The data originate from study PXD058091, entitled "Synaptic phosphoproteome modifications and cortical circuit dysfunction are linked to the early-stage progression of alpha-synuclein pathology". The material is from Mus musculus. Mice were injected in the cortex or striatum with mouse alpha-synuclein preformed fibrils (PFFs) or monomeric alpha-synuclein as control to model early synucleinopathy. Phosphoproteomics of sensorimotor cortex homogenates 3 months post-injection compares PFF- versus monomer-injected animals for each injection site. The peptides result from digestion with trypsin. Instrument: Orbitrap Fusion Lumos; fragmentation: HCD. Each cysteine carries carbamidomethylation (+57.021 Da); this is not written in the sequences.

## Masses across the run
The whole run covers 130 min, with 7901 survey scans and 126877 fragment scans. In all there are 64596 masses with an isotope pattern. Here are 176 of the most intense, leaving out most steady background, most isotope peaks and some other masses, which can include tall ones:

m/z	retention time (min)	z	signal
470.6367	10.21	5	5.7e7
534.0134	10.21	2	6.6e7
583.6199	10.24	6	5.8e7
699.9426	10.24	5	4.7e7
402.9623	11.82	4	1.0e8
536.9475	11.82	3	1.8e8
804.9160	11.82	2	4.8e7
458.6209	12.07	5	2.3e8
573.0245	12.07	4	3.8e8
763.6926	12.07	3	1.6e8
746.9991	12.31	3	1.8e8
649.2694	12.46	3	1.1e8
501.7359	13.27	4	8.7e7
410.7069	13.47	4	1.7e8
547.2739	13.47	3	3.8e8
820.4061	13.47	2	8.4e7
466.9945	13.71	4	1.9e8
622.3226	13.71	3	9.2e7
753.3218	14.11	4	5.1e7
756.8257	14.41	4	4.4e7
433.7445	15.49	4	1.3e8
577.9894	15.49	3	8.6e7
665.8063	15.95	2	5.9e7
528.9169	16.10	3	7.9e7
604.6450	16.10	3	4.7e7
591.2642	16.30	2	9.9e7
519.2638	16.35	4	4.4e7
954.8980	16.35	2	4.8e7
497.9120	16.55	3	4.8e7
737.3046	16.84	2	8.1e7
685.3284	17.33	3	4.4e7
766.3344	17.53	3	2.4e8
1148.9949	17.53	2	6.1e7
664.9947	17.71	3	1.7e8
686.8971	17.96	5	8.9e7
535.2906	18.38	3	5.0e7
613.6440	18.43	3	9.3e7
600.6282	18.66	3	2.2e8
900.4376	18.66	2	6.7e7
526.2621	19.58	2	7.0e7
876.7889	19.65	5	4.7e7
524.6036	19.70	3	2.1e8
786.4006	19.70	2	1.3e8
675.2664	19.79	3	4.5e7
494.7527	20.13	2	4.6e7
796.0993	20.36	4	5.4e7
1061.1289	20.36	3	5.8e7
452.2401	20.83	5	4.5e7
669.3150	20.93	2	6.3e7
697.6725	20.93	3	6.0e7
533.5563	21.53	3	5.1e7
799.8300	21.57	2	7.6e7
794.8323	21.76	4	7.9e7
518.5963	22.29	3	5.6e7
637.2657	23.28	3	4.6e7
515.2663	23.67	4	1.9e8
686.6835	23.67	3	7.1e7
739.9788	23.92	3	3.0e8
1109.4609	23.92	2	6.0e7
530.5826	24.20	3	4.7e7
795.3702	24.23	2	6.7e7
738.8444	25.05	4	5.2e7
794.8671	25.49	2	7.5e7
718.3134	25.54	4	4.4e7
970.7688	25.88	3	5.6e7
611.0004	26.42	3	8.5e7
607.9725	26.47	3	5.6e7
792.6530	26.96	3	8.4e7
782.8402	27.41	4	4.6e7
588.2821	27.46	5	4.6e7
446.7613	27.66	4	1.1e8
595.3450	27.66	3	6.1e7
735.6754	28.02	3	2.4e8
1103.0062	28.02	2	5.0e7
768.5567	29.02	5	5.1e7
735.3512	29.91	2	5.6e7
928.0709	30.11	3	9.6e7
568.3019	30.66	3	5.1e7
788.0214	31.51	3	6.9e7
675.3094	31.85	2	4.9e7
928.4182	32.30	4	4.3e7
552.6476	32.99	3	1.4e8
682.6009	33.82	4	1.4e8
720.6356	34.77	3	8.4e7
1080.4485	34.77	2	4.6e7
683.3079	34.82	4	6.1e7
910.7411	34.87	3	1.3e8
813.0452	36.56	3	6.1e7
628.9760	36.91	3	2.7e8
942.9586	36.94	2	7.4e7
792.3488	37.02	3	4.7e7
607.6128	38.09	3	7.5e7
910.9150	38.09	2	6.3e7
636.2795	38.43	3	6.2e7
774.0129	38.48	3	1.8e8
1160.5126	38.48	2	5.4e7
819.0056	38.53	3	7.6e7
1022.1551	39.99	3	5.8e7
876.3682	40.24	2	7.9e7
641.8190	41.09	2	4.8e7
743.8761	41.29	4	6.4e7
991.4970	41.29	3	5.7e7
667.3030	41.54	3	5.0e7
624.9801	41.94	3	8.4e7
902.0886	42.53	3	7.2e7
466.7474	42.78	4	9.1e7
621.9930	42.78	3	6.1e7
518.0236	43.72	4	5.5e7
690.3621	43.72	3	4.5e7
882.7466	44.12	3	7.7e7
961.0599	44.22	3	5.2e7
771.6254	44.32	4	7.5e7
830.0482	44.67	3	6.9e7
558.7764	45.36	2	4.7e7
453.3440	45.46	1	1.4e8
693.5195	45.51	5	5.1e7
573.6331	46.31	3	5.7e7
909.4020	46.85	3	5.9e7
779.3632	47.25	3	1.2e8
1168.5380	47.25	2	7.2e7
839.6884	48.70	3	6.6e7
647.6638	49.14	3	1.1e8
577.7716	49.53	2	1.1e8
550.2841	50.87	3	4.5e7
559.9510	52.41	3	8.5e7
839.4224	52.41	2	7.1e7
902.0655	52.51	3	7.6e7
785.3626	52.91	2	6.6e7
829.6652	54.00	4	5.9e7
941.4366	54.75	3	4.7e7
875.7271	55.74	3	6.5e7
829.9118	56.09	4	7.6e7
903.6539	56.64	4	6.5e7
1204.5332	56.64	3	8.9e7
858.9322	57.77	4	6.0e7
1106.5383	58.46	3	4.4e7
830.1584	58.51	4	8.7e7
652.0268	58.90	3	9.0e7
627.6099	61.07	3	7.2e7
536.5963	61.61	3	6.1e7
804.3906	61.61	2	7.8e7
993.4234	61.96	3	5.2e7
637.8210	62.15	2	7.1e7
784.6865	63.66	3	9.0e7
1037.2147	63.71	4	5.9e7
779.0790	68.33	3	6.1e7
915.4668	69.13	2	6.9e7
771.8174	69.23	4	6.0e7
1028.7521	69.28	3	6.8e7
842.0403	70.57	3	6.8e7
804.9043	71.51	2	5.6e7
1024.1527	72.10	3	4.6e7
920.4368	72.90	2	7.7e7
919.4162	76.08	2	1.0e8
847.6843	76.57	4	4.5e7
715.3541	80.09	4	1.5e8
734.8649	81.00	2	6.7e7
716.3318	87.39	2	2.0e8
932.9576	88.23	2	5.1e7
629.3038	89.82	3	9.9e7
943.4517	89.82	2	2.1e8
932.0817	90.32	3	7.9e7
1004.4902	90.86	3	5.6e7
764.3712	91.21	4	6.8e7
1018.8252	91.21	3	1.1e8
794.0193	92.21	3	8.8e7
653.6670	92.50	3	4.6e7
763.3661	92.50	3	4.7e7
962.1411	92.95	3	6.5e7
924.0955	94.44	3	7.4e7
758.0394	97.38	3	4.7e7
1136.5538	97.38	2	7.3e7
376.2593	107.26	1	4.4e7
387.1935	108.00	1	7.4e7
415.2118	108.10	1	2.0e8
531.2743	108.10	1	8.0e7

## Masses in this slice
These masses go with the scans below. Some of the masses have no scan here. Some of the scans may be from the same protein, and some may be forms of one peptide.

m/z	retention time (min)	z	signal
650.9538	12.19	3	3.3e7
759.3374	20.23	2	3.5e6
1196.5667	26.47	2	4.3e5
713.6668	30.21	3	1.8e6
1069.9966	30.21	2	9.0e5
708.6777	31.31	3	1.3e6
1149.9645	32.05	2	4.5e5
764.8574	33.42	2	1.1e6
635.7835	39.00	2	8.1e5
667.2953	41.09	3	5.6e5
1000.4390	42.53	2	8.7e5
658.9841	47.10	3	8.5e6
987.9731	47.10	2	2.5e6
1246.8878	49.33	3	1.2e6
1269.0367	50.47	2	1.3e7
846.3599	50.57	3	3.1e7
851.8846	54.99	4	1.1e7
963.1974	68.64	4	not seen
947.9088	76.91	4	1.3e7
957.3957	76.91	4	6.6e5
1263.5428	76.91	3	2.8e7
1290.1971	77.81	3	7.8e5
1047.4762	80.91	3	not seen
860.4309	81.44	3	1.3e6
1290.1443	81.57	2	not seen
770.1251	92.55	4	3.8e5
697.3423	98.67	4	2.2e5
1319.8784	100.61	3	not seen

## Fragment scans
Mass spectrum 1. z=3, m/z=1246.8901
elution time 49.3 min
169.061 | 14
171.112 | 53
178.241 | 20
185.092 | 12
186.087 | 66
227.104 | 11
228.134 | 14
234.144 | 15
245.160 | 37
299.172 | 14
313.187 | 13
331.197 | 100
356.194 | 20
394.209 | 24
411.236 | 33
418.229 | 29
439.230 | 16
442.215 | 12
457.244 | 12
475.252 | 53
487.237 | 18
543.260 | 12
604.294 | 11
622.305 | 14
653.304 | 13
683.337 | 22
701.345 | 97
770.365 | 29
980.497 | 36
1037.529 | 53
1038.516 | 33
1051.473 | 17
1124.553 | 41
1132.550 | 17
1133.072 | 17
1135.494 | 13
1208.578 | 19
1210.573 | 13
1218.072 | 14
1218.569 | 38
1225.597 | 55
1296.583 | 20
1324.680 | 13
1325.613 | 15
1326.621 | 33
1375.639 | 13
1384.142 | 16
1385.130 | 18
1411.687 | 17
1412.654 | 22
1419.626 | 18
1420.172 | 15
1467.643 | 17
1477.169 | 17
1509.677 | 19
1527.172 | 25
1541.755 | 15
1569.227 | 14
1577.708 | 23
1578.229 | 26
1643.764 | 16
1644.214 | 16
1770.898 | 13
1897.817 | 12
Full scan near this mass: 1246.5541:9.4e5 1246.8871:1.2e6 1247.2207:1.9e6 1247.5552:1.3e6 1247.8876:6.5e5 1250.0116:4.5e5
Sequences that fit:
1) GLGQMTTNADTDGDSYKDKTESVTSGPLS[Phospho]PEGSPSK selected as M+1, probability 99%
Source protein: Beta-adducin (Add2, Q9QYB8)
Peak identities: b2 = 171.112 | internal-SP = 185.092 | internal-GQ = 186.087 | internal-PE = 227.104 | b3 = 228.134 | y2 = 234.144 | internal-LGQ = 299.172 | y3-H2O = 313.187 | y3 = 331.197 | b4 = 356.194 | y4 = 418.229 | y5-H2O = 457.244 | y5 = 475.252 | b5 = 487.237 | y6 = 604.294 | y7-H2O = 683.337 | y7 = 701.345 | y8-H3PO4 = 770.365 | y10-H3PO4 = 980.497 | y11-H3PO4 = 1037.529 | y12-H3PO4 = 1124.553 | y11 = 1135.494 | y24-H3PO4++ = 1218.072 | y24-H3PO4++ isotope = 1218.569 | y13-H3PO4 = 1225.597 | y14-H3PO4 = 1324.680 | y15-H3PO4 = 1411.687 | y15 = 1509.677

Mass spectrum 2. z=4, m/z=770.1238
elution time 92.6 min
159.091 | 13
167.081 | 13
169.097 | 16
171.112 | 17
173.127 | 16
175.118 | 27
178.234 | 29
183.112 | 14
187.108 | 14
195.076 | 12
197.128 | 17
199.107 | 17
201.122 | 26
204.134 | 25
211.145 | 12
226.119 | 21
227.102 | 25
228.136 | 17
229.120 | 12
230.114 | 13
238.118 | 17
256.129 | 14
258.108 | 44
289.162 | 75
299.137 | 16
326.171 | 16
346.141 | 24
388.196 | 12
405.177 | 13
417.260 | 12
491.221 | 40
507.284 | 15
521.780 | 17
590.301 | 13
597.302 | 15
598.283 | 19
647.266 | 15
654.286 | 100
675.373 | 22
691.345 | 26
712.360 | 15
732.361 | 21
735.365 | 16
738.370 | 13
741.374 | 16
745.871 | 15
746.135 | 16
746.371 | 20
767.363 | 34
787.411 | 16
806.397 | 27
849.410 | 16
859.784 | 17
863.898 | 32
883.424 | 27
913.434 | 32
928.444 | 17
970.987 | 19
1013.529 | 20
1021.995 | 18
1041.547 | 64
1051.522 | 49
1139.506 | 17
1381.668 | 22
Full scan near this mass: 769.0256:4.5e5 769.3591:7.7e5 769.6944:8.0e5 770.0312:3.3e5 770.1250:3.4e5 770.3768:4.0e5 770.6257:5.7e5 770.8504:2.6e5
Sequences that fit:
1) AADFIQRGS[Phospho]LIVDMVSDKGNLIYSDNR, probability 99%
Source protein: Glutamate receptor ionotropic, NMDA 2A (Grin2a, P35436)
Peak identities: internal-VS-H2O = 169.097 | y1 = 175.118 | internal-VS = 187.108 | internal-NL = 228.136 | a3 = 230.114 | b3 = 258.108 | y2 = 289.162 | internal-VDM = 346.141 | b4 = 405.177 | y4 = 491.221 | y10++ = 590.301 | y5 = 654.286 | y12++ = 691.345 | y13-NH3++ = 732.361 | y6 = 767.363 | y14++ = 806.397 | y15++ = 863.898 | b16-H2O++ = 883.424 | y16++ = 913.434 | b10-H3PO4 = 1041.547 | y9 = 1051.522 | b10 = 1139.506 | y12 = 1381.668

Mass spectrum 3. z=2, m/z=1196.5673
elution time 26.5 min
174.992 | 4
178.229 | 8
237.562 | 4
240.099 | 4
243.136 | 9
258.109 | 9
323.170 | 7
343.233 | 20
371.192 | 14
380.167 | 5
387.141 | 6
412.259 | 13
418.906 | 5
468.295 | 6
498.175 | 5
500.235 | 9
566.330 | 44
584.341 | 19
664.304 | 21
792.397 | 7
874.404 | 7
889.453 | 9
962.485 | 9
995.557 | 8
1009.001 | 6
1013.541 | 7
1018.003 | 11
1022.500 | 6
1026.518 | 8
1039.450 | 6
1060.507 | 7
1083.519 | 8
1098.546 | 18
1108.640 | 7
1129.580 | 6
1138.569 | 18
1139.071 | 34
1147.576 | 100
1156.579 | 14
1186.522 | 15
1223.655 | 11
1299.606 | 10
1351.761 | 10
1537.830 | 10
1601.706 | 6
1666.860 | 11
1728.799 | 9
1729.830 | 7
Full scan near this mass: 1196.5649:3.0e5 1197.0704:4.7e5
Sequences that fit:
1) LEQEQEGEKDIATEKPGS[Phospho]PVK, probability 99%
Source protein: Beta-adducin (Add2, Q9QYB8)
Peak identities: internal-EQ-H2O = 240.099 | b2 = 243.136 | internal-EQ = 258.109 | y3 = 343.233 | b3 = 371.192 | y4-H3PO4 = 412.259 | b4 = 500.235 | y6-H3PO4 = 566.330 | y6 = 664.304 | y7 = 792.397 | y16-NH3++ = 874.404 | y18-H3PO4++ = 962.485 | y10-H3PO4 = 995.557 | y9 = 1022.500 | y19-H3PO4++ = 1026.518 | y11-H3PO4 = 1108.640 | prec-H3PO4++ = 1147.576 | b10 = 1186.522 | y12-H3PO4 = 1223.655 | b11 = 1299.606 | y13-H3PO4 = 1351.761 | y15-H3PO4 = 1537.830 | y16-H3PO4 = 1666.860 | b15 = 1728.799

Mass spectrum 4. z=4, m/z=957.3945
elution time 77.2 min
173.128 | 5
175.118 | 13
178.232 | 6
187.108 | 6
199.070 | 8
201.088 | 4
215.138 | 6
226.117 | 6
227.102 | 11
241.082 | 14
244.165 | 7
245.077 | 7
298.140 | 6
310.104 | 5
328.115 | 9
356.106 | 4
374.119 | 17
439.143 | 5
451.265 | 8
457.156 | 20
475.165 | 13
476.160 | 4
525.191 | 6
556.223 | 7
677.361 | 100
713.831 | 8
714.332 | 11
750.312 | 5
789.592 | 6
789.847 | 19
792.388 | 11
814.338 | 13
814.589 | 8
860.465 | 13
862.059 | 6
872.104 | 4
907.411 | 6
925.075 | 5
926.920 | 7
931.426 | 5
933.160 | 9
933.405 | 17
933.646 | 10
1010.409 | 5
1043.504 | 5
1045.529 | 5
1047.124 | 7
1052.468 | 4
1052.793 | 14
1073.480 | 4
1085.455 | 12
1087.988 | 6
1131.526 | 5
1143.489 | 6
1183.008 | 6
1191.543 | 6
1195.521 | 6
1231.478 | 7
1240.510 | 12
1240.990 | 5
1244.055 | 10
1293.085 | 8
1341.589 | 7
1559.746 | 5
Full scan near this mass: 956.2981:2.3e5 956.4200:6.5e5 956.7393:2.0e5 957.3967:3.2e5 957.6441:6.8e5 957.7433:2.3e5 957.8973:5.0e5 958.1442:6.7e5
Sequences that fit:
1) S[Phospho]EDTVPEAAS[Phospho]PPPSQGQHYFDRFSEDDPEYLR, probability 35%
2) S[Phospho]EDT[Phospho]VPEAASPPPSQGQHYFDRFSEDDPEYLR, probability 10%
3) SEDT[Phospho]VPEAAS[Phospho]PPPSQGQHYFDRFSEDDPEYLR, probability 5%
Positional isomers that this scan does not fully resolve.
Source protein: Beta-adducin (Add2, Q9QYB8), if the peptide is right
Peak identities, taking the likeliest candidate: y1 = 175.118 | b2-H3PO4 = 199.070 | internal-PEA = 298.140 | internal-DDP = 328.115 | y3 = 451.265 | internal-EDDP = 457.156 | y5 = 677.361 | y11++ = 713.831 | y11++ isotope = 714.332 | y6 = 792.388 | y7 = 907.411

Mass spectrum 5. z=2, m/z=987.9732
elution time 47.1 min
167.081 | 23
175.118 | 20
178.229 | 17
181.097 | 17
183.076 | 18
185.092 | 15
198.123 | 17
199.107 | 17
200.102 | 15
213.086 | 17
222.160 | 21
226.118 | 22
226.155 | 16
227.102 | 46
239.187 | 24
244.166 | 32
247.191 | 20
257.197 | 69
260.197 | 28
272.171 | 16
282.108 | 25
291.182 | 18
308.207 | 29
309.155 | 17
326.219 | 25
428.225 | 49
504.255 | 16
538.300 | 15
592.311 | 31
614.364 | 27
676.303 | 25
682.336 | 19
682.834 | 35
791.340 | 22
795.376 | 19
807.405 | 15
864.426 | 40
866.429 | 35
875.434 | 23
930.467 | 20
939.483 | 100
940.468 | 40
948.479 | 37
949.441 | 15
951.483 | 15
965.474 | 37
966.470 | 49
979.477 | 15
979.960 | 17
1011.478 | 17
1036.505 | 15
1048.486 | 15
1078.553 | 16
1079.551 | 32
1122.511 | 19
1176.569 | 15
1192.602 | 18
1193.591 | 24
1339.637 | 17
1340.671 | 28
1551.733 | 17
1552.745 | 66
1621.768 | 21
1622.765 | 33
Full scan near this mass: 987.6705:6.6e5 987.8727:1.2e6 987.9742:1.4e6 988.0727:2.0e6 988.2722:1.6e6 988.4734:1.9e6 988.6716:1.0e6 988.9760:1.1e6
Sequences that fit:
1) KKS[Phospho]PDFNLTGSQSNMLK, probability 99%
Source protein: Glutamate receptor ionotropic, NMDA 2A (Grin2a, P35436)
Peak identities: b2-H2O = 239.187 | b2 = 257.197 | y2 = 260.197 | b3-H3PO4 = 326.219 | b5-H3PO4 = 538.300 | y5 = 592.311 | y7 = 807.405 | y8 = 864.426 | y9 = 965.474 | y10 = 1078.553 | y11 = 1192.602 | y14 = 1551.733

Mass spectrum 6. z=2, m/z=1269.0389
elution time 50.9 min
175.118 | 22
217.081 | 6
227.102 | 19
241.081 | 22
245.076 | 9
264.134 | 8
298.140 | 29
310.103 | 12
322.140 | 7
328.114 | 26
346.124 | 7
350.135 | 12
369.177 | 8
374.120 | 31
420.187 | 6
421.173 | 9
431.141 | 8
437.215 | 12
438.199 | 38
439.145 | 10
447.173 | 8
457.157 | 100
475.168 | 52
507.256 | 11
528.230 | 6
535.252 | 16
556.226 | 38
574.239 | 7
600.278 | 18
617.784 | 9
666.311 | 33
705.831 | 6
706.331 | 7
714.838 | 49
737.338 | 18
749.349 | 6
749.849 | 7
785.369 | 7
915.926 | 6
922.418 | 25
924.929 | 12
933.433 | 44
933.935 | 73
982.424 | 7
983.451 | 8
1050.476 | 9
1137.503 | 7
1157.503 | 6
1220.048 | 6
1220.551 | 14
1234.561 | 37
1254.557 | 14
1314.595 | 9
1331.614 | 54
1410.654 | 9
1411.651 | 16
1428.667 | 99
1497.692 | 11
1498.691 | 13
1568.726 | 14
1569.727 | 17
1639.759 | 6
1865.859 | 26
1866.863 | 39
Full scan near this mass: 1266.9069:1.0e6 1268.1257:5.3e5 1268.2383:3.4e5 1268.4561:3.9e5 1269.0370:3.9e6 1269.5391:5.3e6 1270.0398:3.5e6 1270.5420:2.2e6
Sequences that fit:
1) [Acetyl]-SEDTVPEAAS[Phospho]PPPSQGQHYFDR, probability 99%
Source protein: Beta-adducin (Add2, Q9QYB8)
Peak identities: y1 = 175.118 | internal-DT = 217.081 | internal-PE = 227.102 | b2-H2O = 241.081 | internal-ED = 245.076 | internal-PEA = 298.140 | a3 = 346.124 | internal-PEAA = 369.177 | b3 = 374.120 | y3-NH3 = 420.187 | y3 = 437.215 | a4 = 447.173 | b4-H2O = 457.157 | b4 = 475.168 | internal-PPPSQ = 507.256 | b5-H2O = 556.226 | b5 = 574.239 | y4 = 600.278 | y11++ = 666.311 | y12-H2O++ = 705.831 | y12-NH3++ = 706.331 | y12++ = 714.838 | y5 = 737.338 | y13-H3PO4++ = 749.349 | y13-H3PO4++ isotope = 749.849 | y7 = 922.418 | y17-H3PO4++ = 933.433 | y17-H3PO4++ isotope = 933.935 | y17++ = 982.424 | y8 = 1050.476 | y9 = 1137.503 | prec-H3PO4++ = 1220.048 | prec-H3PO4++ isotope = 1220.551 | y10 = 1234.561 | y11-NH3 = 1314.595 | y11 = 1331.614 | y12-H2O = 1410.654 | y12-NH3 = 1411.651 | y12 = 1428.667 | y13-H3PO4 = 1497.692 | y13-H3PO4 isotope = 1498.691 | y14-H3PO4 = 1568.726 | y14-H3PO4 isotope = 1569.727 | y15-H3PO4 = 1639.759 | y17-H3PO4 = 1865.859 | y17-H3PO4 isotope = 1866.863

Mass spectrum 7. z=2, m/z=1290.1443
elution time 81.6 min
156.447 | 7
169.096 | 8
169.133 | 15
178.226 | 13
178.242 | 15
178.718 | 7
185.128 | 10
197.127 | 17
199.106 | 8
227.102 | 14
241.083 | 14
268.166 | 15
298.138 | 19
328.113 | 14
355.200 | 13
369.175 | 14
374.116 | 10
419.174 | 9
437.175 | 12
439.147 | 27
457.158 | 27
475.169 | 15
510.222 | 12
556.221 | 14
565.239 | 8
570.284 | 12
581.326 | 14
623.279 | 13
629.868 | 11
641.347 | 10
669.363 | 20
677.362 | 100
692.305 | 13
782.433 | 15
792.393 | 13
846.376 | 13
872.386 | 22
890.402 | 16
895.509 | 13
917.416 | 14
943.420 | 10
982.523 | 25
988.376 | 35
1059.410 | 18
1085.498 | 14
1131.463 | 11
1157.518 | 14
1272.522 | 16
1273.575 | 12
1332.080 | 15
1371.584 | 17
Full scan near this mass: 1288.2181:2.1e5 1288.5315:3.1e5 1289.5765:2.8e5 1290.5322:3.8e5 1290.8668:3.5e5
Sequences that fit:
1) LAEPVASSQVLIVAAAAPTS[Phospho]PDHSPA, probability 80%
2) LAEPVASSQVLIVAAAAPTSPDHS[Phospho]PA, probability 5%
Positional isomers that this scan does not fully resolve.
Source protein: Voltage-dependent calcium channel beta subunit-associated regulatory protein (Cbarp, Q66L44)
Peak identities, taking the likeliest candidate: y2-H2O = 169.096 | b2 = 185.128 | internal-PVA = 268.166 | internal-AEP = 298.138 | internal-PVAS = 355.200 | internal-PDHS = 437.175 | internal-PVASSQ = 570.284 | b6 = 581.326 | y6 = 623.279 | y7-H3PO4 = 692.305 | y9-H3PO4 = 890.402 | b10 = 982.523 | y9 = 988.376 | y10 = 1059.410 | y13 = 1272.522 | y14 = 1371.584

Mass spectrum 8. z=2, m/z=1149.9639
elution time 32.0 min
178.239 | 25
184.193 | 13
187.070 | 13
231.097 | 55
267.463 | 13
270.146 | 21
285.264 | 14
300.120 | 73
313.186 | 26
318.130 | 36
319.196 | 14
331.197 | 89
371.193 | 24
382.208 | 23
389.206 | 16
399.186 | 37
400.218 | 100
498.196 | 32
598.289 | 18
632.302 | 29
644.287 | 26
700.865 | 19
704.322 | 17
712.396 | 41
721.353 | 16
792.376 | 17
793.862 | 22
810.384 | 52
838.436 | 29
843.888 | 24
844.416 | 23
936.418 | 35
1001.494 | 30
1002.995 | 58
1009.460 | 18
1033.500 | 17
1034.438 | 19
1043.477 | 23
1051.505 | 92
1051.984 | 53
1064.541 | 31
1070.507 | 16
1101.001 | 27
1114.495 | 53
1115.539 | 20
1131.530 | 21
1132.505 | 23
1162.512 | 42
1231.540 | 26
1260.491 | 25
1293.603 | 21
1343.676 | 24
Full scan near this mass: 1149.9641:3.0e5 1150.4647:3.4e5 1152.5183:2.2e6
Sequences that fit:
1) TESVTSGPLS[Phospho]PEGS[Phospho]PSKS[Phospho]PSK, probability 75%
2) TESVTS[Phospho]GPLSPEGS[Phospho]PSKS[Phospho]PSK, probability 5%
3) TESVT[Phospho]SGPLSPEGS[Phospho]PSKS[Phospho]PSK, probability 5%
Positional isomers that this scan does not fully resolve.
Source protein: Beta-adducin (Add2, Q9QYB8)
Peak identities, taking the likeliest candidate: internal-EG = 187.070 | b2 = 231.097 | b3-H2O = 300.120 | y3-H2O = 313.186 | b3 = 318.130 | y3 = 331.197 | b4-H2O = 399.186 | y4-H3PO4 = 400.218 | y4 = 498.196 | b7-H2O = 644.287 | y7-H3PO4 = 712.396 | y7 = 810.384 | y9-H3PO4 = 936.418 | y11-H3PO4 = 1162.512 | y11 = 1260.491

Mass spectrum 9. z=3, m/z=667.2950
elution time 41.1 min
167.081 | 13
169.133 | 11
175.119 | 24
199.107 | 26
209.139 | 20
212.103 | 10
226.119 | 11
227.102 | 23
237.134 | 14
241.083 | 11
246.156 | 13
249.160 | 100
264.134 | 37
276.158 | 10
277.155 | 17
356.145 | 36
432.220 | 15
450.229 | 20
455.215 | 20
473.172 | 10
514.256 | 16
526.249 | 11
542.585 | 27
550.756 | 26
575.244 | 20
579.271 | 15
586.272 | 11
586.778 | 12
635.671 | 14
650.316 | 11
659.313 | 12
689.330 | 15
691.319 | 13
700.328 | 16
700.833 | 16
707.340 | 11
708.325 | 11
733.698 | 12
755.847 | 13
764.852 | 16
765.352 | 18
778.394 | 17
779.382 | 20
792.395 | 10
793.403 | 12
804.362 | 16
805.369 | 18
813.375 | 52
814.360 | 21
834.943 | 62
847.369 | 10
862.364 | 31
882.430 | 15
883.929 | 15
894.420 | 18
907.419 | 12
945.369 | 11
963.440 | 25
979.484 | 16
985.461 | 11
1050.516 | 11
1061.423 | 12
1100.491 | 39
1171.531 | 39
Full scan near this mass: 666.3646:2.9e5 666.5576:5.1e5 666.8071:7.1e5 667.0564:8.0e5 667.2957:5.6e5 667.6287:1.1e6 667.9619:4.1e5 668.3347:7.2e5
Sequences that fit:
1) YLPEEVAHS[Phospho]DISETSSR, probability 98%
Source protein: Glutamate receptor ionotropic, NMDA 2A (Grin2a, P35436)
Peak identities: y1 = 175.119 | a2 = 249.160 | b2 = 277.155 | internal-PEE = 356.145 | y4-H2O = 432.220 | y4 = 450.229 | internal-PEEV = 455.215 | internal-PEEVA = 526.249 | y10-H3PO4++ = 550.756 | y15+++ = 575.244 | y5 = 579.271 | y11-H3PO4++ = 586.272 | y11-H3PO4++ isotope = 586.778 | y13-H3PO4++ = 700.328 | y13-H3PO4++ isotope = 700.833 | y14-H3PO4++ = 764.852 | y14-H3PO4++ isotope = 765.352 | y7 = 779.382 | y15-H3PO4++ = 813.375 | y15++ = 862.364 | y8 = 894.420 | y9-H3PO4 = 963.440 | y9 = 1061.423 | y10-H3PO4 = 1100.491 | y11-H3PO4 = 1171.531

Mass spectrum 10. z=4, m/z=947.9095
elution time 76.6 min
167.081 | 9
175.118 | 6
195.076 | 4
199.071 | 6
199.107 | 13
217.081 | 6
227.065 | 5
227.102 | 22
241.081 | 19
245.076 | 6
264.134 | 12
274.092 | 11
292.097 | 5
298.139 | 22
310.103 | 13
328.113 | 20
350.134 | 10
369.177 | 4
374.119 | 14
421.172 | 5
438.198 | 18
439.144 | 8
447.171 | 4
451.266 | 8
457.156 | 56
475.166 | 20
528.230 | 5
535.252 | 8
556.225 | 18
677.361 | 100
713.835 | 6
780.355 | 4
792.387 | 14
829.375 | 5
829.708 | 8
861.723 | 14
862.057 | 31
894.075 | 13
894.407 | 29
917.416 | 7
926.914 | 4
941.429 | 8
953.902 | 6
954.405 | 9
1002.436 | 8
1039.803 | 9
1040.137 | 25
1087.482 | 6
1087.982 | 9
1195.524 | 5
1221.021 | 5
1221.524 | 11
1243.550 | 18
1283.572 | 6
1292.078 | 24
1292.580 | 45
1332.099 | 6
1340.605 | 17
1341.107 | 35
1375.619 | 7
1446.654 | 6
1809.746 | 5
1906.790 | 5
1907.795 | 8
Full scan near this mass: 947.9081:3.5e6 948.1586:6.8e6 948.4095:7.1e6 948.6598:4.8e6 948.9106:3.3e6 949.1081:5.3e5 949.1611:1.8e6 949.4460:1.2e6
Relative to scan 6, the neutral mass is about 1251.55 Da heavier. Shared peaks include that scan's b3, b4 and y1. Shifted by that mass, divided by the ion's charge: scan 6's y11++ to 1292.078 (y21++ here), y12++ to 1340.605 (y22++ here).
Sequences that fit:
1) [Acetyl]-SEDTVPEAAS[Phospho]PPPSQGQHYFDRFSEDDPEYLR, probability 90%
Source protein: Beta-adducin (Add2, Q9QYB8)
Peak identities: y1 = 175.118 | internal-DT-H2O = 199.071 | internal-PE-CO = 199.107 | internal-DT = 217.081 | internal-ED-H2O = 227.065 | internal-PE = 227.102 | b2-H2O = 241.081 | internal-ED = 245.076 | internal-PEA = 298.139 | internal-DDP = 328.113 | internal-PEAA = 369.177 | b3 = 374.119 | a4 = 447.171 | y3 = 451.266 | b4-H2O = 457.156 | b4 = 475.166 | b5-H2O = 556.225 | y5 = 677.361 | y11++ = 713.835 | y6 = 792.387 | y20+++ = 829.375 | y20+++ isotope = 829.708 | y21+++ = 861.723 | y21+++ isotope = 862.057 | y22+++ = 894.075 | y22+++ isotope = 894.407 | y14-H2O++ = 917.416 | y17++ = 1087.482 | y17++ isotope = 1087.982 | y20++ = 1243.550 | y21-NH3++ = 1283.572 | y21++ = 1292.078 | y21++ isotope = 1292.580 | y22-NH3++ = 1332.099 | y22++ = 1340.605 | y22++ isotope = 1341.107

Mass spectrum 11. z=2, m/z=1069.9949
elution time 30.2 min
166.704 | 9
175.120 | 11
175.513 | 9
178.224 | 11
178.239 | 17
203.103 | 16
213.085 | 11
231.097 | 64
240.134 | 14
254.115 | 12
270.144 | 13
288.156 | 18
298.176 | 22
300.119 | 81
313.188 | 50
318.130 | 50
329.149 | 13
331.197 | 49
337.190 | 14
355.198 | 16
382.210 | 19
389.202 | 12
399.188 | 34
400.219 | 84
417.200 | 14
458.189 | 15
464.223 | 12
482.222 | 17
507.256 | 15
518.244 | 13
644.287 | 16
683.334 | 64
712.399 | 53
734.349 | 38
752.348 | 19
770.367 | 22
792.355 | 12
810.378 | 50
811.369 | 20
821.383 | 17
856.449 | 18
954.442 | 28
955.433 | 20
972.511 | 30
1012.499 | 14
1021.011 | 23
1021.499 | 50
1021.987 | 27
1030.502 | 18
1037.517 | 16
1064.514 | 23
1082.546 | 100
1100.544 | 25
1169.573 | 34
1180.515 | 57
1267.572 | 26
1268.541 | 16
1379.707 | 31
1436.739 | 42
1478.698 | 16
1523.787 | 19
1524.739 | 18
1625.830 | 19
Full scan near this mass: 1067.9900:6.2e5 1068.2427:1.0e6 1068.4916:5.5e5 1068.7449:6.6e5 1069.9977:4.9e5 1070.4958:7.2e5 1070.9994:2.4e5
Sequences that fit:
1) TESVTSGPLSPEGSPSKS[Phospho]PSK, probability 90%
2) TESVTSGPLSPEGSPSKSPS[Phospho]K, probability 10%
Positional isomers that this scan does not fully resolve.
Source protein: Beta-adducin (Add2, Q9QYB8)
Peak identities, taking the likeliest candidate: a2 = 203.103 | b2-H2O = 213.085 | b2 = 231.097 | internal-SVT-H2O = 270.144 | internal-SVT = 288.156 | internal-PLS = 298.176 | b3-H2O = 300.119 | y3-H2O = 313.188 | b3 = 318.130 | y3 = 331.197 | internal-SGPL = 355.198 | a4 = 389.202 | b4-H2O = 399.188 | y4-H3PO4 = 400.219 | b4 = 417.200 | b5 = 518.244 | b7-H2O = 644.287 | y7-H3PO4 = 712.399 | y7-H2O = 792.355 | y7 = 810.378 | y16++ = 811.369 | y9-H3PO4 = 856.449 | y9 = 954.442 | prec-H3PO4++ = 1021.011 | y11-H3PO4 = 1082.546 | y12-H3PO4 = 1169.573 | y11 = 1180.515 | y12 = 1267.572 | y14-H3PO4 = 1379.707 | y15-H3PO4 = 1436.739 | y16-H3PO4 = 1523.787

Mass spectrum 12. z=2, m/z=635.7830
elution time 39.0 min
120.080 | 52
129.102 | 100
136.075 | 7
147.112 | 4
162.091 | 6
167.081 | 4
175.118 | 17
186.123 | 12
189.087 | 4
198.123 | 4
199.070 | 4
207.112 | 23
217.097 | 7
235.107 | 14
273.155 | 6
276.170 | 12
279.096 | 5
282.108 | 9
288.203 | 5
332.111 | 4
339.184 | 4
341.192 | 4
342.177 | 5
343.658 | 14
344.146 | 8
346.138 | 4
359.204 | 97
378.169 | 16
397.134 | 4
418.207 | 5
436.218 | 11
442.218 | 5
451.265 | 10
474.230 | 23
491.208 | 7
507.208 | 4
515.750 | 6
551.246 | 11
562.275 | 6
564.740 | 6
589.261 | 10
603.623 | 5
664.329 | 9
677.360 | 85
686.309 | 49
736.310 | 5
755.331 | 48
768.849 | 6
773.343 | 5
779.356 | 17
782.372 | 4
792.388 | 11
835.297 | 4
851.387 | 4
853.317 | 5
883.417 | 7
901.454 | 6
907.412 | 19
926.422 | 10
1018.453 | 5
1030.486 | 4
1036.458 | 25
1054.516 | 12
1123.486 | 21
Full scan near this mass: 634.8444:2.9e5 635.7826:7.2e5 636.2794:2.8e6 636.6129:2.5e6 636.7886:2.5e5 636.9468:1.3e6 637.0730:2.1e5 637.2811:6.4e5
Compared with scan 10, the neutral mass is about 2518.06 Da lighter. Recurring here: scan 10's y1, y3, y5 and y6.
Sequences that fit:
1) FSEDDPEYLR, probability 99%
Source protein: Beta-adducin (Add2, Q9QYB8)
Peak identities: imm F = 120.080 | imm Y = 136.075 | y1 = 175.118 | a2 = 207.112 | b2-H2O = 217.097 | b2 = 235.107 | y2 = 288.203 | internal-SED = 332.111 | y5++ = 339.184 | b3-H2O = 346.138 | y3 = 451.265 | y5 = 677.360 | y6 = 792.388 | y7 = 907.412 | y8-H2O = 1018.453 | y8 = 1036.458 | y9 = 1123.486

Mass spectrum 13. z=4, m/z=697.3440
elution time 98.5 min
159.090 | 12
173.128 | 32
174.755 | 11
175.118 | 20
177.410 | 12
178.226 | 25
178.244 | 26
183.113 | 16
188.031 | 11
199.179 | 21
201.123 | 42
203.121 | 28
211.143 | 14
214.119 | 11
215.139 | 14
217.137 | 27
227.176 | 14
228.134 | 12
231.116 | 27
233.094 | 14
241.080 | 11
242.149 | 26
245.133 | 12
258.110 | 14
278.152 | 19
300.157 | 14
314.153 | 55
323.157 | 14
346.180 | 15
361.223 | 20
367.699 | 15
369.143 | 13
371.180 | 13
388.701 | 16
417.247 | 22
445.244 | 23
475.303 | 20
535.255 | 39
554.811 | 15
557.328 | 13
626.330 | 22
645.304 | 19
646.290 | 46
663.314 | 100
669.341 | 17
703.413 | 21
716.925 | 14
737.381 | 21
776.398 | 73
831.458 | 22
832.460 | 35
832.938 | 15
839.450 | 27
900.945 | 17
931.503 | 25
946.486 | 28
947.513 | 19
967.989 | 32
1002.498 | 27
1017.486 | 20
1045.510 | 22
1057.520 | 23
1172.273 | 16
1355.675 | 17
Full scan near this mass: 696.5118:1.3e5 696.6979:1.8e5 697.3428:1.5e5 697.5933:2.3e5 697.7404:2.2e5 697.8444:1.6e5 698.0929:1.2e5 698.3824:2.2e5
Sequences that fit:
1) VTMILQS[Phospho]PSFREELEGLIQEQMK, probability 80%
2) VTMILQSPS[Phospho]FREELEGLIQEQMK, probability 10%
Positional isomers that this scan does not fully resolve.
Source protein: Beta-adducin (Add2, Q9QYB8)
Peak identities, taking the likeliest candidate: a2 = 173.128 | b2-H2O = 183.113 | b2 = 201.123 | y2 = 278.152 | internal-LEG = 300.157 | b3-H2O = 314.153 | y5-H2O++ = 323.157 | internal-TMI = 346.180 | y6++ = 388.701 | b4 = 445.244 | y4 = 535.255 | y5-H2O = 645.304 | y5-NH3 = 646.290 | y5 = 663.314 | y6 = 776.398 | y8 = 946.486 | y9-H2O = 1057.520

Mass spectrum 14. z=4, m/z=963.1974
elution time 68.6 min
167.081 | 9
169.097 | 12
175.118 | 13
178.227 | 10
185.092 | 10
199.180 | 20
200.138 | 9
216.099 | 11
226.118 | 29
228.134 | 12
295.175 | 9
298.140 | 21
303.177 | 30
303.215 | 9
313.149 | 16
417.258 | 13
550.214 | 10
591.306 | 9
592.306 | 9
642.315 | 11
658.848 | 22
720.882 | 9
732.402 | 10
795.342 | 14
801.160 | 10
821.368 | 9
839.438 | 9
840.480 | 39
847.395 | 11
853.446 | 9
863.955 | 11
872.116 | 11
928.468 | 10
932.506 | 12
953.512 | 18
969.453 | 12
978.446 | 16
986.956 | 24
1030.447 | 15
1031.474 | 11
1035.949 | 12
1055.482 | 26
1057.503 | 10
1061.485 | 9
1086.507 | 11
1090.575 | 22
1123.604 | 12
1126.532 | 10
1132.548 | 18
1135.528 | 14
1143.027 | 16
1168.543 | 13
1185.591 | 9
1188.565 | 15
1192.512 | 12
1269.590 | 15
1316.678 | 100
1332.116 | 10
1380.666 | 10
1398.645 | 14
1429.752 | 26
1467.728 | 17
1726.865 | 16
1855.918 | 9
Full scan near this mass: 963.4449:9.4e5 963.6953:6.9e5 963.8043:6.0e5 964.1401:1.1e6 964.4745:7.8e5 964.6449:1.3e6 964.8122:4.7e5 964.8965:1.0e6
Sequences that fit:
1) KPSLVSDLPWEGASPQSPSFSGSEDSGS[Phospho]PKHQNTTK, probability 35%
2) KPSLVSDLPWEGASPQSPSFS[Phospho]GSEDSGSPKHQNTTK, probability 10%
3) KPSLVSDLPWEGASPQSPSFSGSEDS[Phospho]GSPKHQNTTK, probability 5%
4) KPSLVSDLPWEGASPQSPSFSGS[Phospho]EDSGSPKHQNTTK, probability 5%
Positional isomers that this scan does not fully resolve.
Source protein: Beta-2-syntrophin (Sntb2, Q61235), if the peptide is right
Peak identities, taking the likeliest candidate: b3-H2O = 295.175 | y5 = 591.306 | y16-H3PO4++ = 821.368 | y7-NH3 = 839.438 | b8 = 840.480 | y8 = 953.512 | y19-H3PO4++ = 986.956 | y20-H3PO4++ = 1030.447 | y19++ = 1035.949 | b10 = 1123.604 | y22-H3PO4++ = 1143.027 | b14 = 1467.728
Apparently also in the isolation window: LIDDYGVEEEPAELPEGTSLTVDNKR [z=3] - y1 = 175.118 | y2 = 303.215 | y3 = 417.258 | y8 = 932.506 | y10 = 1090.575 | y12 = 1316.678 | y13 = 1429.752 | y17 = 1855.918

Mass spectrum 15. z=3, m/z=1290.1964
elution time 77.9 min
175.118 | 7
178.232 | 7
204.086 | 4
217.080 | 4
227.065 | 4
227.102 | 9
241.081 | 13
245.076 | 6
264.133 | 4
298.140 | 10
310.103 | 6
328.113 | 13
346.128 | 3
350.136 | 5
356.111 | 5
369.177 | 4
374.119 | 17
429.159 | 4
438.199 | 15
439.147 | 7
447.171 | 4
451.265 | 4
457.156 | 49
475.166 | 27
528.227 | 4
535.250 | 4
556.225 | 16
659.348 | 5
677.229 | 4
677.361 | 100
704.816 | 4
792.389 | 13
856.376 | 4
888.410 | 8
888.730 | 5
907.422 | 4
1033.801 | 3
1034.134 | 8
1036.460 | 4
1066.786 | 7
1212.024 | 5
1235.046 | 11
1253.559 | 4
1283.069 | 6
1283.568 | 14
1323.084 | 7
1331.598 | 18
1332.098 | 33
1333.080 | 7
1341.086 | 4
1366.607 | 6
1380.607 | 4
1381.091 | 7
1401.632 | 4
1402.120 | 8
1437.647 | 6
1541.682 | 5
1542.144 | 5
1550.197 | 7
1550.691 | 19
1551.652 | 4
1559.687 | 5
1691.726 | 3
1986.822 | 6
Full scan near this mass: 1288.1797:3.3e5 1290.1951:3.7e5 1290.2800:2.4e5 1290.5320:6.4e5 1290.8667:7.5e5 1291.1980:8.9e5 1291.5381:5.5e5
Relative to scan 10, this peptide measures about 79.96 Da heavier. Shared peaks include scan 10's b3, b4, y1, y3, y5 and y6.
Sequences that fit:
1) [Acetyl]-SEDTVPEAAS[Phospho]PPPS[Phospho]QGQHYFDRFSEDDPEYLR, probability 50%
2) [Acetyl]-SEDTVPEAAS[Phospho]PPPSQGQHYFDRFS[Phospho]EDDPEYLR, probability 35%
Positional isomers that this scan does not fully resolve.
Source protein: Beta-adducin (Add2, Q9QYB8)
Peak identities, taking the likeliest candidate: y1 = 175.118 | internal-DT = 217.080 | internal-ED-H2O = 227.065 | internal-PE = 227.102 | b2-H2O = 241.081 | internal-ED = 245.076 | internal-PEA = 298.140 | internal-DDP = 328.113 | a3 = 346.128 | b3-H2O = 356.111 | internal-PEAA = 369.177 | b3 = 374.119 | a4 = 447.171 | y3 = 451.265 | b4-H2O = 457.156 | b4 = 475.166 | b5-H2O = 556.225 | y5-H2O = 659.348 | y5 = 677.361 | y6 = 792.389 | y7 = 907.422 | y8 = 1036.460 | y21-H3PO4++ = 1283.069 | y21-H3PO4++ isotope = 1283.568 | y22-H3PO4++ = 1331.598 | y22-H3PO4++ isotope = 1332.098 | y12 = 1541.682

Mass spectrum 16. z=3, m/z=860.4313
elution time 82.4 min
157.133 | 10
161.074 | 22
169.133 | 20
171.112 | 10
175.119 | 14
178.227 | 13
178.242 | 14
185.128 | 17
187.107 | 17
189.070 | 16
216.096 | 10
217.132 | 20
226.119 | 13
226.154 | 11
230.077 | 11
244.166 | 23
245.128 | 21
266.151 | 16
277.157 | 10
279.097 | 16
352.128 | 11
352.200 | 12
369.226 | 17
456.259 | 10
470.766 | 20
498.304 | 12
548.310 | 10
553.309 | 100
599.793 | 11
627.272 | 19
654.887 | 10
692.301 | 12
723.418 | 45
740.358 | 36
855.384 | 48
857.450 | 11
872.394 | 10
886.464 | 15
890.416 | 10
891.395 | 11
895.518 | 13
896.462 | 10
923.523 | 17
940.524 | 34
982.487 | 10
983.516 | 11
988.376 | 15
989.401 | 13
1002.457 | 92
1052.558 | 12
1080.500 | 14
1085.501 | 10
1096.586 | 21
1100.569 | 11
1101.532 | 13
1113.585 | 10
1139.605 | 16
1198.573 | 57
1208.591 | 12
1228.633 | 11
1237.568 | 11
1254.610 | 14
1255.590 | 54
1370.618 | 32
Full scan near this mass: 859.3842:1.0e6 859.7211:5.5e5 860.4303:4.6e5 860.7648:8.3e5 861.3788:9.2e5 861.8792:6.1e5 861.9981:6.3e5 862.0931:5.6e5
Sequences that fit:
1) LAEPVASSQVLIVAAAAPTSPDHS[Phospho]PA, probability 45%
2) LAEPVASSQVLIVAAAAPTS[Phospho]PDHSPA, probability 10%
Positional isomers that this scan does not fully resolve.
Source protein: Voltage-dependent calcium channel beta subunit-associated regulatory protein (Cbarp, Q66L44), if the peptide is right
Peak identities, taking the likeliest candidate: a2 = 157.133 | b2 = 185.128 | y2 = 187.107 | y6++ = 352.128 | y7-H3PO4 = 692.301 | y9 = 988.376 | b23++ = 1113.585

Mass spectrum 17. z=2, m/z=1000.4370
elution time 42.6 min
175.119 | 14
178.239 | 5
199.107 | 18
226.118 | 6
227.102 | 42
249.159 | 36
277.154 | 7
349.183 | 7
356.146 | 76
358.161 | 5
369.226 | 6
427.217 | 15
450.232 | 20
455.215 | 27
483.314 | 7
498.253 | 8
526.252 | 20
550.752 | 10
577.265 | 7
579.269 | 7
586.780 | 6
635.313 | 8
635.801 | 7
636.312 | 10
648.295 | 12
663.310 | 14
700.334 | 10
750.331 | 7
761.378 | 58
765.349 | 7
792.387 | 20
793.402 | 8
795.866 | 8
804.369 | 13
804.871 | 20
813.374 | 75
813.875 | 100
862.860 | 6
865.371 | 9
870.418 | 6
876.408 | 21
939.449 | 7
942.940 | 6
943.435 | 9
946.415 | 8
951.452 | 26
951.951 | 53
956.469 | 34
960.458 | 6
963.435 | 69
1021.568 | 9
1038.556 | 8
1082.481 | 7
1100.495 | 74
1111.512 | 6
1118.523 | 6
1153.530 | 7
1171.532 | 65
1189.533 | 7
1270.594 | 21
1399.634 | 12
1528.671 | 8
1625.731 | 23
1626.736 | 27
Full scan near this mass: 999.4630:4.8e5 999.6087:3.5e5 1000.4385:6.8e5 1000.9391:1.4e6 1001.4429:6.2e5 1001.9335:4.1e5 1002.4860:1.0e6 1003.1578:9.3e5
The same neutral mass as scan 9, at another charge. A modification may sit on another residue here, which would move the fragments between the two sites. The peaks in common include that scan's b2, y1, y4 and y5.
Sequences that fit:
1) YLPEEVAHSDIS[Phospho]ETSSR, probability 99%
Source protein: Glutamate receptor ionotropic, NMDA 2A (Grin2a, P35436)
Peak identities: y1 = 175.119 | internal-PE-CO = 199.107 | internal-PE = 227.102 | a2 = 249.159 | b2 = 277.154 | y3 = 349.183 | internal-PEE = 356.146 | internal-EEV = 358.161 | y4 = 450.232 | internal-PEEV = 455.215 | internal-PEEVA = 526.252 | y10-H3PO4++ = 550.752 | y5 = 579.269 | y12-H3PO4++ = 635.801 | y6-H3PO4 = 648.295 | internal-PEEVAH = 663.310 | y13-H3PO4++ = 700.334 | y7-H3PO4 = 761.378 | y15-H3PO4++ = 813.374 | y15-H3PO4++ isotope = 813.875 | y8-H3PO4 = 876.408 | b8 = 939.449 | prec-H3PO4++ = 951.452 | prec-H3PO4++ isotope = 951.951 | y9-H3PO4 = 963.435 | y10-H3PO4 = 1100.495 | y11-H3PO4 = 1171.532 | y12-H3PO4 = 1270.594 | y13-H3PO4 = 1399.634 | y14-H3PO4 = 1528.671 | y15-H3PO4 = 1625.731 | y15-H3PO4 isotope = 1626.736

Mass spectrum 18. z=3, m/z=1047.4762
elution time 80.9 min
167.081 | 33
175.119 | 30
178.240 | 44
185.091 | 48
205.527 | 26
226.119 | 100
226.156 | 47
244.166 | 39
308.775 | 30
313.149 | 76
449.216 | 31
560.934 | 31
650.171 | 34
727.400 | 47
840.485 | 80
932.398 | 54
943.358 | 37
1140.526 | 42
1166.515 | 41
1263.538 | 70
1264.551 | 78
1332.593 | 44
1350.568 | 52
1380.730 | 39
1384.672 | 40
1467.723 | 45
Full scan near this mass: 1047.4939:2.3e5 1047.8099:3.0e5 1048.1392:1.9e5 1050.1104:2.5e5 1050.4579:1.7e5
Sequences that fit:
1) KPSLVSDLPWEGASPQSPSFSGSEDSGS[Phospho]PK, probability 55%
2) KPSLVSDLPWEGASPQSPSFSGSEDS[Phospho]GSPK, probability 25%
3) KPSLVSDLPWEGASPQSPSFSGS[Phospho]EDSGSPK, probability 5%
Positional isomers that this scan does not fully resolve.
Source protein: Beta-2-syntrophin (Sntb2, Q61235)
Peak identities, taking the likeliest candidate: internal-PS-H2O = 167.081 | internal-PS = 185.091 | internal-PQ = 226.119 | b2 = 226.156 | y2 = 244.166 | internal-SPQ = 313.149 | b7 = 727.400 | b8 = 840.485 | y10-H3PO4 = 932.398 | y9 = 943.358 | y12-H3PO4 = 1166.515 | y13-H3PO4 = 1263.538 | y13-H3PO4 isotope = 1264.551 | y14-H3PO4 = 1350.568 | b13 = 1380.730

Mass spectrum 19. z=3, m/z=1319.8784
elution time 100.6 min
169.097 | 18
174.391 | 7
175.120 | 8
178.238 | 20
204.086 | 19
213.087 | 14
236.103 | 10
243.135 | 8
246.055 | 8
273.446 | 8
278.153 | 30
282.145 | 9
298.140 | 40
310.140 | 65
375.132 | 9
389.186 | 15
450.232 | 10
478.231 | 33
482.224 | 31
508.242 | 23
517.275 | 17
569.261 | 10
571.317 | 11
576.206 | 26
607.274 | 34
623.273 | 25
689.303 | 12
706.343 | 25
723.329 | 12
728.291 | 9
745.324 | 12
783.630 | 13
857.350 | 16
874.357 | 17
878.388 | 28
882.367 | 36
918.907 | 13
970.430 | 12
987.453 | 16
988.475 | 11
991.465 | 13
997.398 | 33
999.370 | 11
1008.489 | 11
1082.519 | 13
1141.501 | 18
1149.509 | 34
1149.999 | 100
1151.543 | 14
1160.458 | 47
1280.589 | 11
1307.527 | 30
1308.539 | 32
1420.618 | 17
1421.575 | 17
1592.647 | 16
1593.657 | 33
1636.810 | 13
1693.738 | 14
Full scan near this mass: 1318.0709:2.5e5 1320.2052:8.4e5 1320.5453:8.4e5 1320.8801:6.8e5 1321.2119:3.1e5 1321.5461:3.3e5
Sequences that fit:
1) QGLEAMDEILS[Phospho]S[Phospho]PEPPDPAEVGDLFYDCVDTEMK, probability 90%
Source protein: Secernin-1 (Scrn1, Q9CZC8)
Peak identities: y2 = 278.153 | b3-NH3 = 282.145 | internal-PAE = 298.140 | internal-PPD = 310.140 | internal-DCV = 375.132 | y3-H2O = 389.186 | internal-PPDPA = 478.231 | b5-NH3 = 482.224 | y4 = 508.242 | internal-PPDPAE = 607.274 | y5 = 623.273 | b7-NH3 = 728.291 | b7 = 745.324 | b8-NH3 = 857.350 | b8 = 874.357 | y7 = 882.367 | b9-NH3 = 970.430 | b9 = 987.453 | y8 = 997.398 | b10-H2O = 1082.519 | y20++ = 1149.509 | y9 = 1160.458 | y10 = 1307.527 | y10 isotope = 1308.539 | y11 = 1420.618 | y13 = 1592.647

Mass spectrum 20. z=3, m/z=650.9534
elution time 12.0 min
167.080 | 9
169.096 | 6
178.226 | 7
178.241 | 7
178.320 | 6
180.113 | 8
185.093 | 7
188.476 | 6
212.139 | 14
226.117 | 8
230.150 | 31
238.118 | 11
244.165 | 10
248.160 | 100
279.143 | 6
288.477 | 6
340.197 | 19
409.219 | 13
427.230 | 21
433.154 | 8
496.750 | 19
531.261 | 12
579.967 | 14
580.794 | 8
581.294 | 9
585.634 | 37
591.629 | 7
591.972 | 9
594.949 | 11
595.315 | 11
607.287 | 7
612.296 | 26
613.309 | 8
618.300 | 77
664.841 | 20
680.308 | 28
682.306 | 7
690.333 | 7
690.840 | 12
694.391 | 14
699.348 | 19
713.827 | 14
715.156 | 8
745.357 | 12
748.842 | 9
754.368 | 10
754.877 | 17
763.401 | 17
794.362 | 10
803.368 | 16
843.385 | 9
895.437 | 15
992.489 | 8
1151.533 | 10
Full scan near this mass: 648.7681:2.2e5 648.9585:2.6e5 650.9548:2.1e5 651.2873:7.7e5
Sequences that fit:
1) AGTKS[Phospho]PAVS[Phospho]PSKTSEDTK, probability 55%
2) AGT[Phospho]KSPAVS[Phospho]PSKTSEDTK, probability 35%
Positional isomers that this scan does not fully resolve.
Source protein: Beta-adducin (Add2, Q9QYB8)
Peak identities, taking the likeliest candidate: internal-PS-H2O = 167.080 | internal-PA = 169.096 | internal-PS = 185.093 | y2-H2O = 230.150 | y2 = 248.160 | b4-H2O = 340.197 | b5-H3PO4 = 427.230 | internal-TSED = 433.154 | y9++ = 496.750 | y10-H3PO4++ = 531.261 | y11-H3PO4++ = 580.794 | y11-H3PO4++ isotope = 581.294 | b7-H3PO4 = 595.315 | prec-H3PO4+++ = 618.300 | y13-H3PO4++ = 664.841 | y6 = 680.308 | b8-H3PO4 = 694.391 | y13++ = 713.827 | b16-H3PO4++ = 803.368 | y8 = 895.437 | y9 = 992.489

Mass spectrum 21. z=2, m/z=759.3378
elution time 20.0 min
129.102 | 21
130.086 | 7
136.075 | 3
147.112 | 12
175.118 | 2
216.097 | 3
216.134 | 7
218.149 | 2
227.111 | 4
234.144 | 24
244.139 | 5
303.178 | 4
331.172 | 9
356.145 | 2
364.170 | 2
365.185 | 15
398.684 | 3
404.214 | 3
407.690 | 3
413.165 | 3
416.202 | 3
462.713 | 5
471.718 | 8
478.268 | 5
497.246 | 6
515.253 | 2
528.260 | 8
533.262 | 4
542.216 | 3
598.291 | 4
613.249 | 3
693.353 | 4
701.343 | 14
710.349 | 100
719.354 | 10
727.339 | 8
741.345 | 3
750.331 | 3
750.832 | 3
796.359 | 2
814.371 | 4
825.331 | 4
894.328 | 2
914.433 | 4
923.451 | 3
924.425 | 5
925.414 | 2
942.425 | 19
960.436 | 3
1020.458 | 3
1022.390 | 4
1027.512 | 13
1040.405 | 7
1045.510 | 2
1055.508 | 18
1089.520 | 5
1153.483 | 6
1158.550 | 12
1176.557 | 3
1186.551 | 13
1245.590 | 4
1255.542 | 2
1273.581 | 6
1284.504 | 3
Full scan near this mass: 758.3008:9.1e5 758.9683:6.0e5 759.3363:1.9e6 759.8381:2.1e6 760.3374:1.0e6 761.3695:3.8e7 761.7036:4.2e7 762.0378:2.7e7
Sequences that fit:
1) SRSPS[Phospho]TESQLMSK, probability 75%
2) SRSPST[Phospho]ESQLMSK, probability 20%
Positional isomers that this scan does not fully resolve.
Source protein: Beta-adducin (Add2, Q9QYB8)
Peak identities, taking the likeliest candidate: y1-H2O = 129.102 | y1-NH3 = 130.086 | y1 = 147.112 | internal-SQ = 216.097 | y2-H2O = 216.134 | b2-NH3 = 227.111 | y2 = 234.144 | b2 = 244.139 | a3 = 303.178 | b3 = 331.172 | b7-H3PO4++ = 364.170 | y3 = 365.185 | b8-H3PO4++ = 407.690 | b7++ = 413.165 | b9-H3PO4++ = 471.718 | y4 = 478.268 | b5-H3PO4 = 497.246 | b10-H3PO4++ = 528.260 | b6-H3PO4 = 598.291 | y6 = 693.353 | prec-H3PO4++ = 710.349 | b7-H3PO4 = 727.339 | prec-H2O++ = 750.331 | prec-NH3++ = 750.832 | b8-H3PO4 = 814.371 | b8-H2O = 894.328 | y8 = 923.451 | b9-H3PO4 = 942.425 | b9-H2O = 1022.390 | b9 = 1040.405 | b10-H3PO4 = 1055.508 | y10-H3PO4 = 1089.520 | b10 = 1153.483 | y11-H3PO4 = 1176.557 | b11-H3PO4 = 1186.551 | b12-H3PO4 = 1273.581

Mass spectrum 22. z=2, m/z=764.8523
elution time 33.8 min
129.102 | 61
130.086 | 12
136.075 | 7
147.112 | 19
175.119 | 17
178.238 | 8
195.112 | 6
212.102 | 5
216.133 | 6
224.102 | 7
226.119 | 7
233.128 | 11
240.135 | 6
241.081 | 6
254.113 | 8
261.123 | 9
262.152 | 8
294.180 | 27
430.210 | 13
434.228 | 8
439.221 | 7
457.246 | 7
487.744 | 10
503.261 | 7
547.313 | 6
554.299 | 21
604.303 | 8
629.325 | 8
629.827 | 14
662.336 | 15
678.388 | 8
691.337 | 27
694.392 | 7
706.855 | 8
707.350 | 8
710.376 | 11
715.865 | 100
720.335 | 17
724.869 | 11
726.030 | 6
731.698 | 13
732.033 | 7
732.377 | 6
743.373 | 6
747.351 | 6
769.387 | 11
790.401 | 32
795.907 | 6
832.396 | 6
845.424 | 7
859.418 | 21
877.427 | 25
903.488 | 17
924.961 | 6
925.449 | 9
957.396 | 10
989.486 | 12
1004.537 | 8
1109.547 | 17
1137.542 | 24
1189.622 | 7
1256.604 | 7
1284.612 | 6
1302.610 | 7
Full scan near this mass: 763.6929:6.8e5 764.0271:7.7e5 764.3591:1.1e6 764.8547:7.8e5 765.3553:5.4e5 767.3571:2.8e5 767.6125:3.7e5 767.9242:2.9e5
Sequences that fit:
1) RHAS[Phospho]LDGASPYFK, probability 99%
Source protein: Voltage-dependent calcium channel beta subunit-associated regulatory protein (Cbarp, Q66L44)
Peak identities: y1-H2O = 129.102 | y1-NH3 = 130.086 | imm Y = 136.075 | y1 = 147.112 | internal-PY-CO = 233.128 | internal-PY = 261.123 | y2 = 294.180 | b4-H3PO4 = 434.228 | b9-H3PO4++ = 439.221 | y3 = 457.246 | b10-H3PO4++ = 487.744 | b5-H3PO4 = 547.313 | y4 = 554.299 | b6-H3PO4 = 662.336 | prec-H3PO4++ = 715.865 | y7 = 769.387 | b8-H3PO4 = 790.401 | b9-H3PO4 = 877.427 | b9-H2O = 957.396 | b11-H3PO4 = 1137.542 | b12-H3PO4 = 1284.612

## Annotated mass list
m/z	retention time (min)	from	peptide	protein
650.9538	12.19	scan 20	AGTKS[Phospho]PAVS[Phospho]PSKTSEDTK (site uncertain)	Add2
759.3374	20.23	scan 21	SRSPS[Phospho]TESQLMSK (site uncertain)	Add2
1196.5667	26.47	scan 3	LEQEQEGEKDIATEKPGS[Phospho]PVK	Add2
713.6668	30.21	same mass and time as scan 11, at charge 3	TESVTSGPLSPEGSPSKS[Phospho]PSK (site uncertain)	Add2
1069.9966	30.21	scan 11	TESVTSGPLSPEGSPSKS[Phospho]PSK (site uncertain)	Add2
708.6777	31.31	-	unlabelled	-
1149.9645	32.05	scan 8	TESVTSGPLS[Phospho]PEGS[Phospho]PSKS[Phospho]PSK (site uncertain)	Add2
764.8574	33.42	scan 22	RHAS[Phospho]LDGASPYFK	Cbarp
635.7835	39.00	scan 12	FSEDDPEYLR	Add2
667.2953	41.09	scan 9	YLPEEVAHS[Phospho]DISETSSR	Grin2a
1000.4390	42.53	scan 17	YLPEEVAHSDIS[Phospho]ETSSR	Grin2a
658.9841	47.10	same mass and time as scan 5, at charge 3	KKS[Phospho]PDFNLTGSQSNMLK	Grin2a
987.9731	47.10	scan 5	KKS[Phospho]PDFNLTGSQSNMLK	Grin2a
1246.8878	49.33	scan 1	GLGQMTTNADTDGDSYKDKTESVTSGPLS[Phospho]PEGSPSK selected as M+1	Add2
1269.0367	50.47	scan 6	[Acetyl]-SEDTVPEAAS[Phospho]PPPSQGQHYFDR	Add2
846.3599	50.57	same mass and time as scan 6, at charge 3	[Acetyl]-SEDTVPEAAS[Phospho]PPPSQGQHYFDR	Add2
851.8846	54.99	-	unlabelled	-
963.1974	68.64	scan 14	KPSLVSDLPWEGASPQSPSFSGSEDSGS[Phospho]PKHQNTTK (only a guess)	Sntb2, if the peptide is right
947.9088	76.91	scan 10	[Acetyl]-SEDTVPEAAS[Phospho]PPPSQGQHYFDRFSEDDPEYLR	Add2
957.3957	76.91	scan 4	S[Phospho]EDTVPEAAS[Phospho]PPPSQGQHYFDRFSEDDPEYLR (only a guess)	Add2, if the peptide is right
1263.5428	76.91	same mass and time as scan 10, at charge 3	[Acetyl]-SEDTVPEAAS[Phospho]PPPSQGQHYFDRFSEDDPEYLR	Add2
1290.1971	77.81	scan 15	[Acetyl]-SEDTVPEAAS[Phospho]PPPS[Phospho]QGQHYFDRFSEDDPEYLR (site uncertain)	Add2
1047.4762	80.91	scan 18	KPSLVSDLPWEGASPQSPSFSGSEDSGS[Phospho]PK (site uncertain)	Sntb2
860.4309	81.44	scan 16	LAEPVASSQVLIVAAAAPTSPDHS[Phospho]PA (only a guess)	Cbarp, if the peptide is right
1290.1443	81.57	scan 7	LAEPVASSQVLIVAAAAPTS[Phospho]PDHSPA (site uncertain)	Cbarp
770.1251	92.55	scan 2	AADFIQRGS[Phospho]LIVDMVSDKGNLIYSDNR	Grin2a
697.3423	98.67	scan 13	VTMILQS[Phospho]PSFREELEGLIQEQMK (site uncertain)	Add2
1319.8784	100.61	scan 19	QGLEAMDEILS[Phospho]S[Phospho]PEPPDPAEVGDLFYDCVDTEMK	Scrn1

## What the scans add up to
- Scans 1, 3, 6, 8, 10, 11, 12, 13, 15, 20 and 21: 9 peptides of Beta-adducin (Add2, Q9QYB8). These scans cover residues 2-33, 54-76, 528-540, 577-597, 610-627 and 664-703 of its 725 residues. Scan 4 may belong here too.
- Scans 2, 5, 9 and 17: 3 peptides of Glutamate receptor ionotropic, NMDA 2A (Grin2a, P35436). These scans cover residues 880-896, 921-947 and 1051-1067 of its 1464 residues.
- Scans 7 and 22: 2 peptides of Voltage-dependent calcium channel beta subunit-associated regulatory protein (Cbarp, Q66L44). These scans cover residues 287-299 and 673-698 of its 698 residues. Scan 16 may belong here too.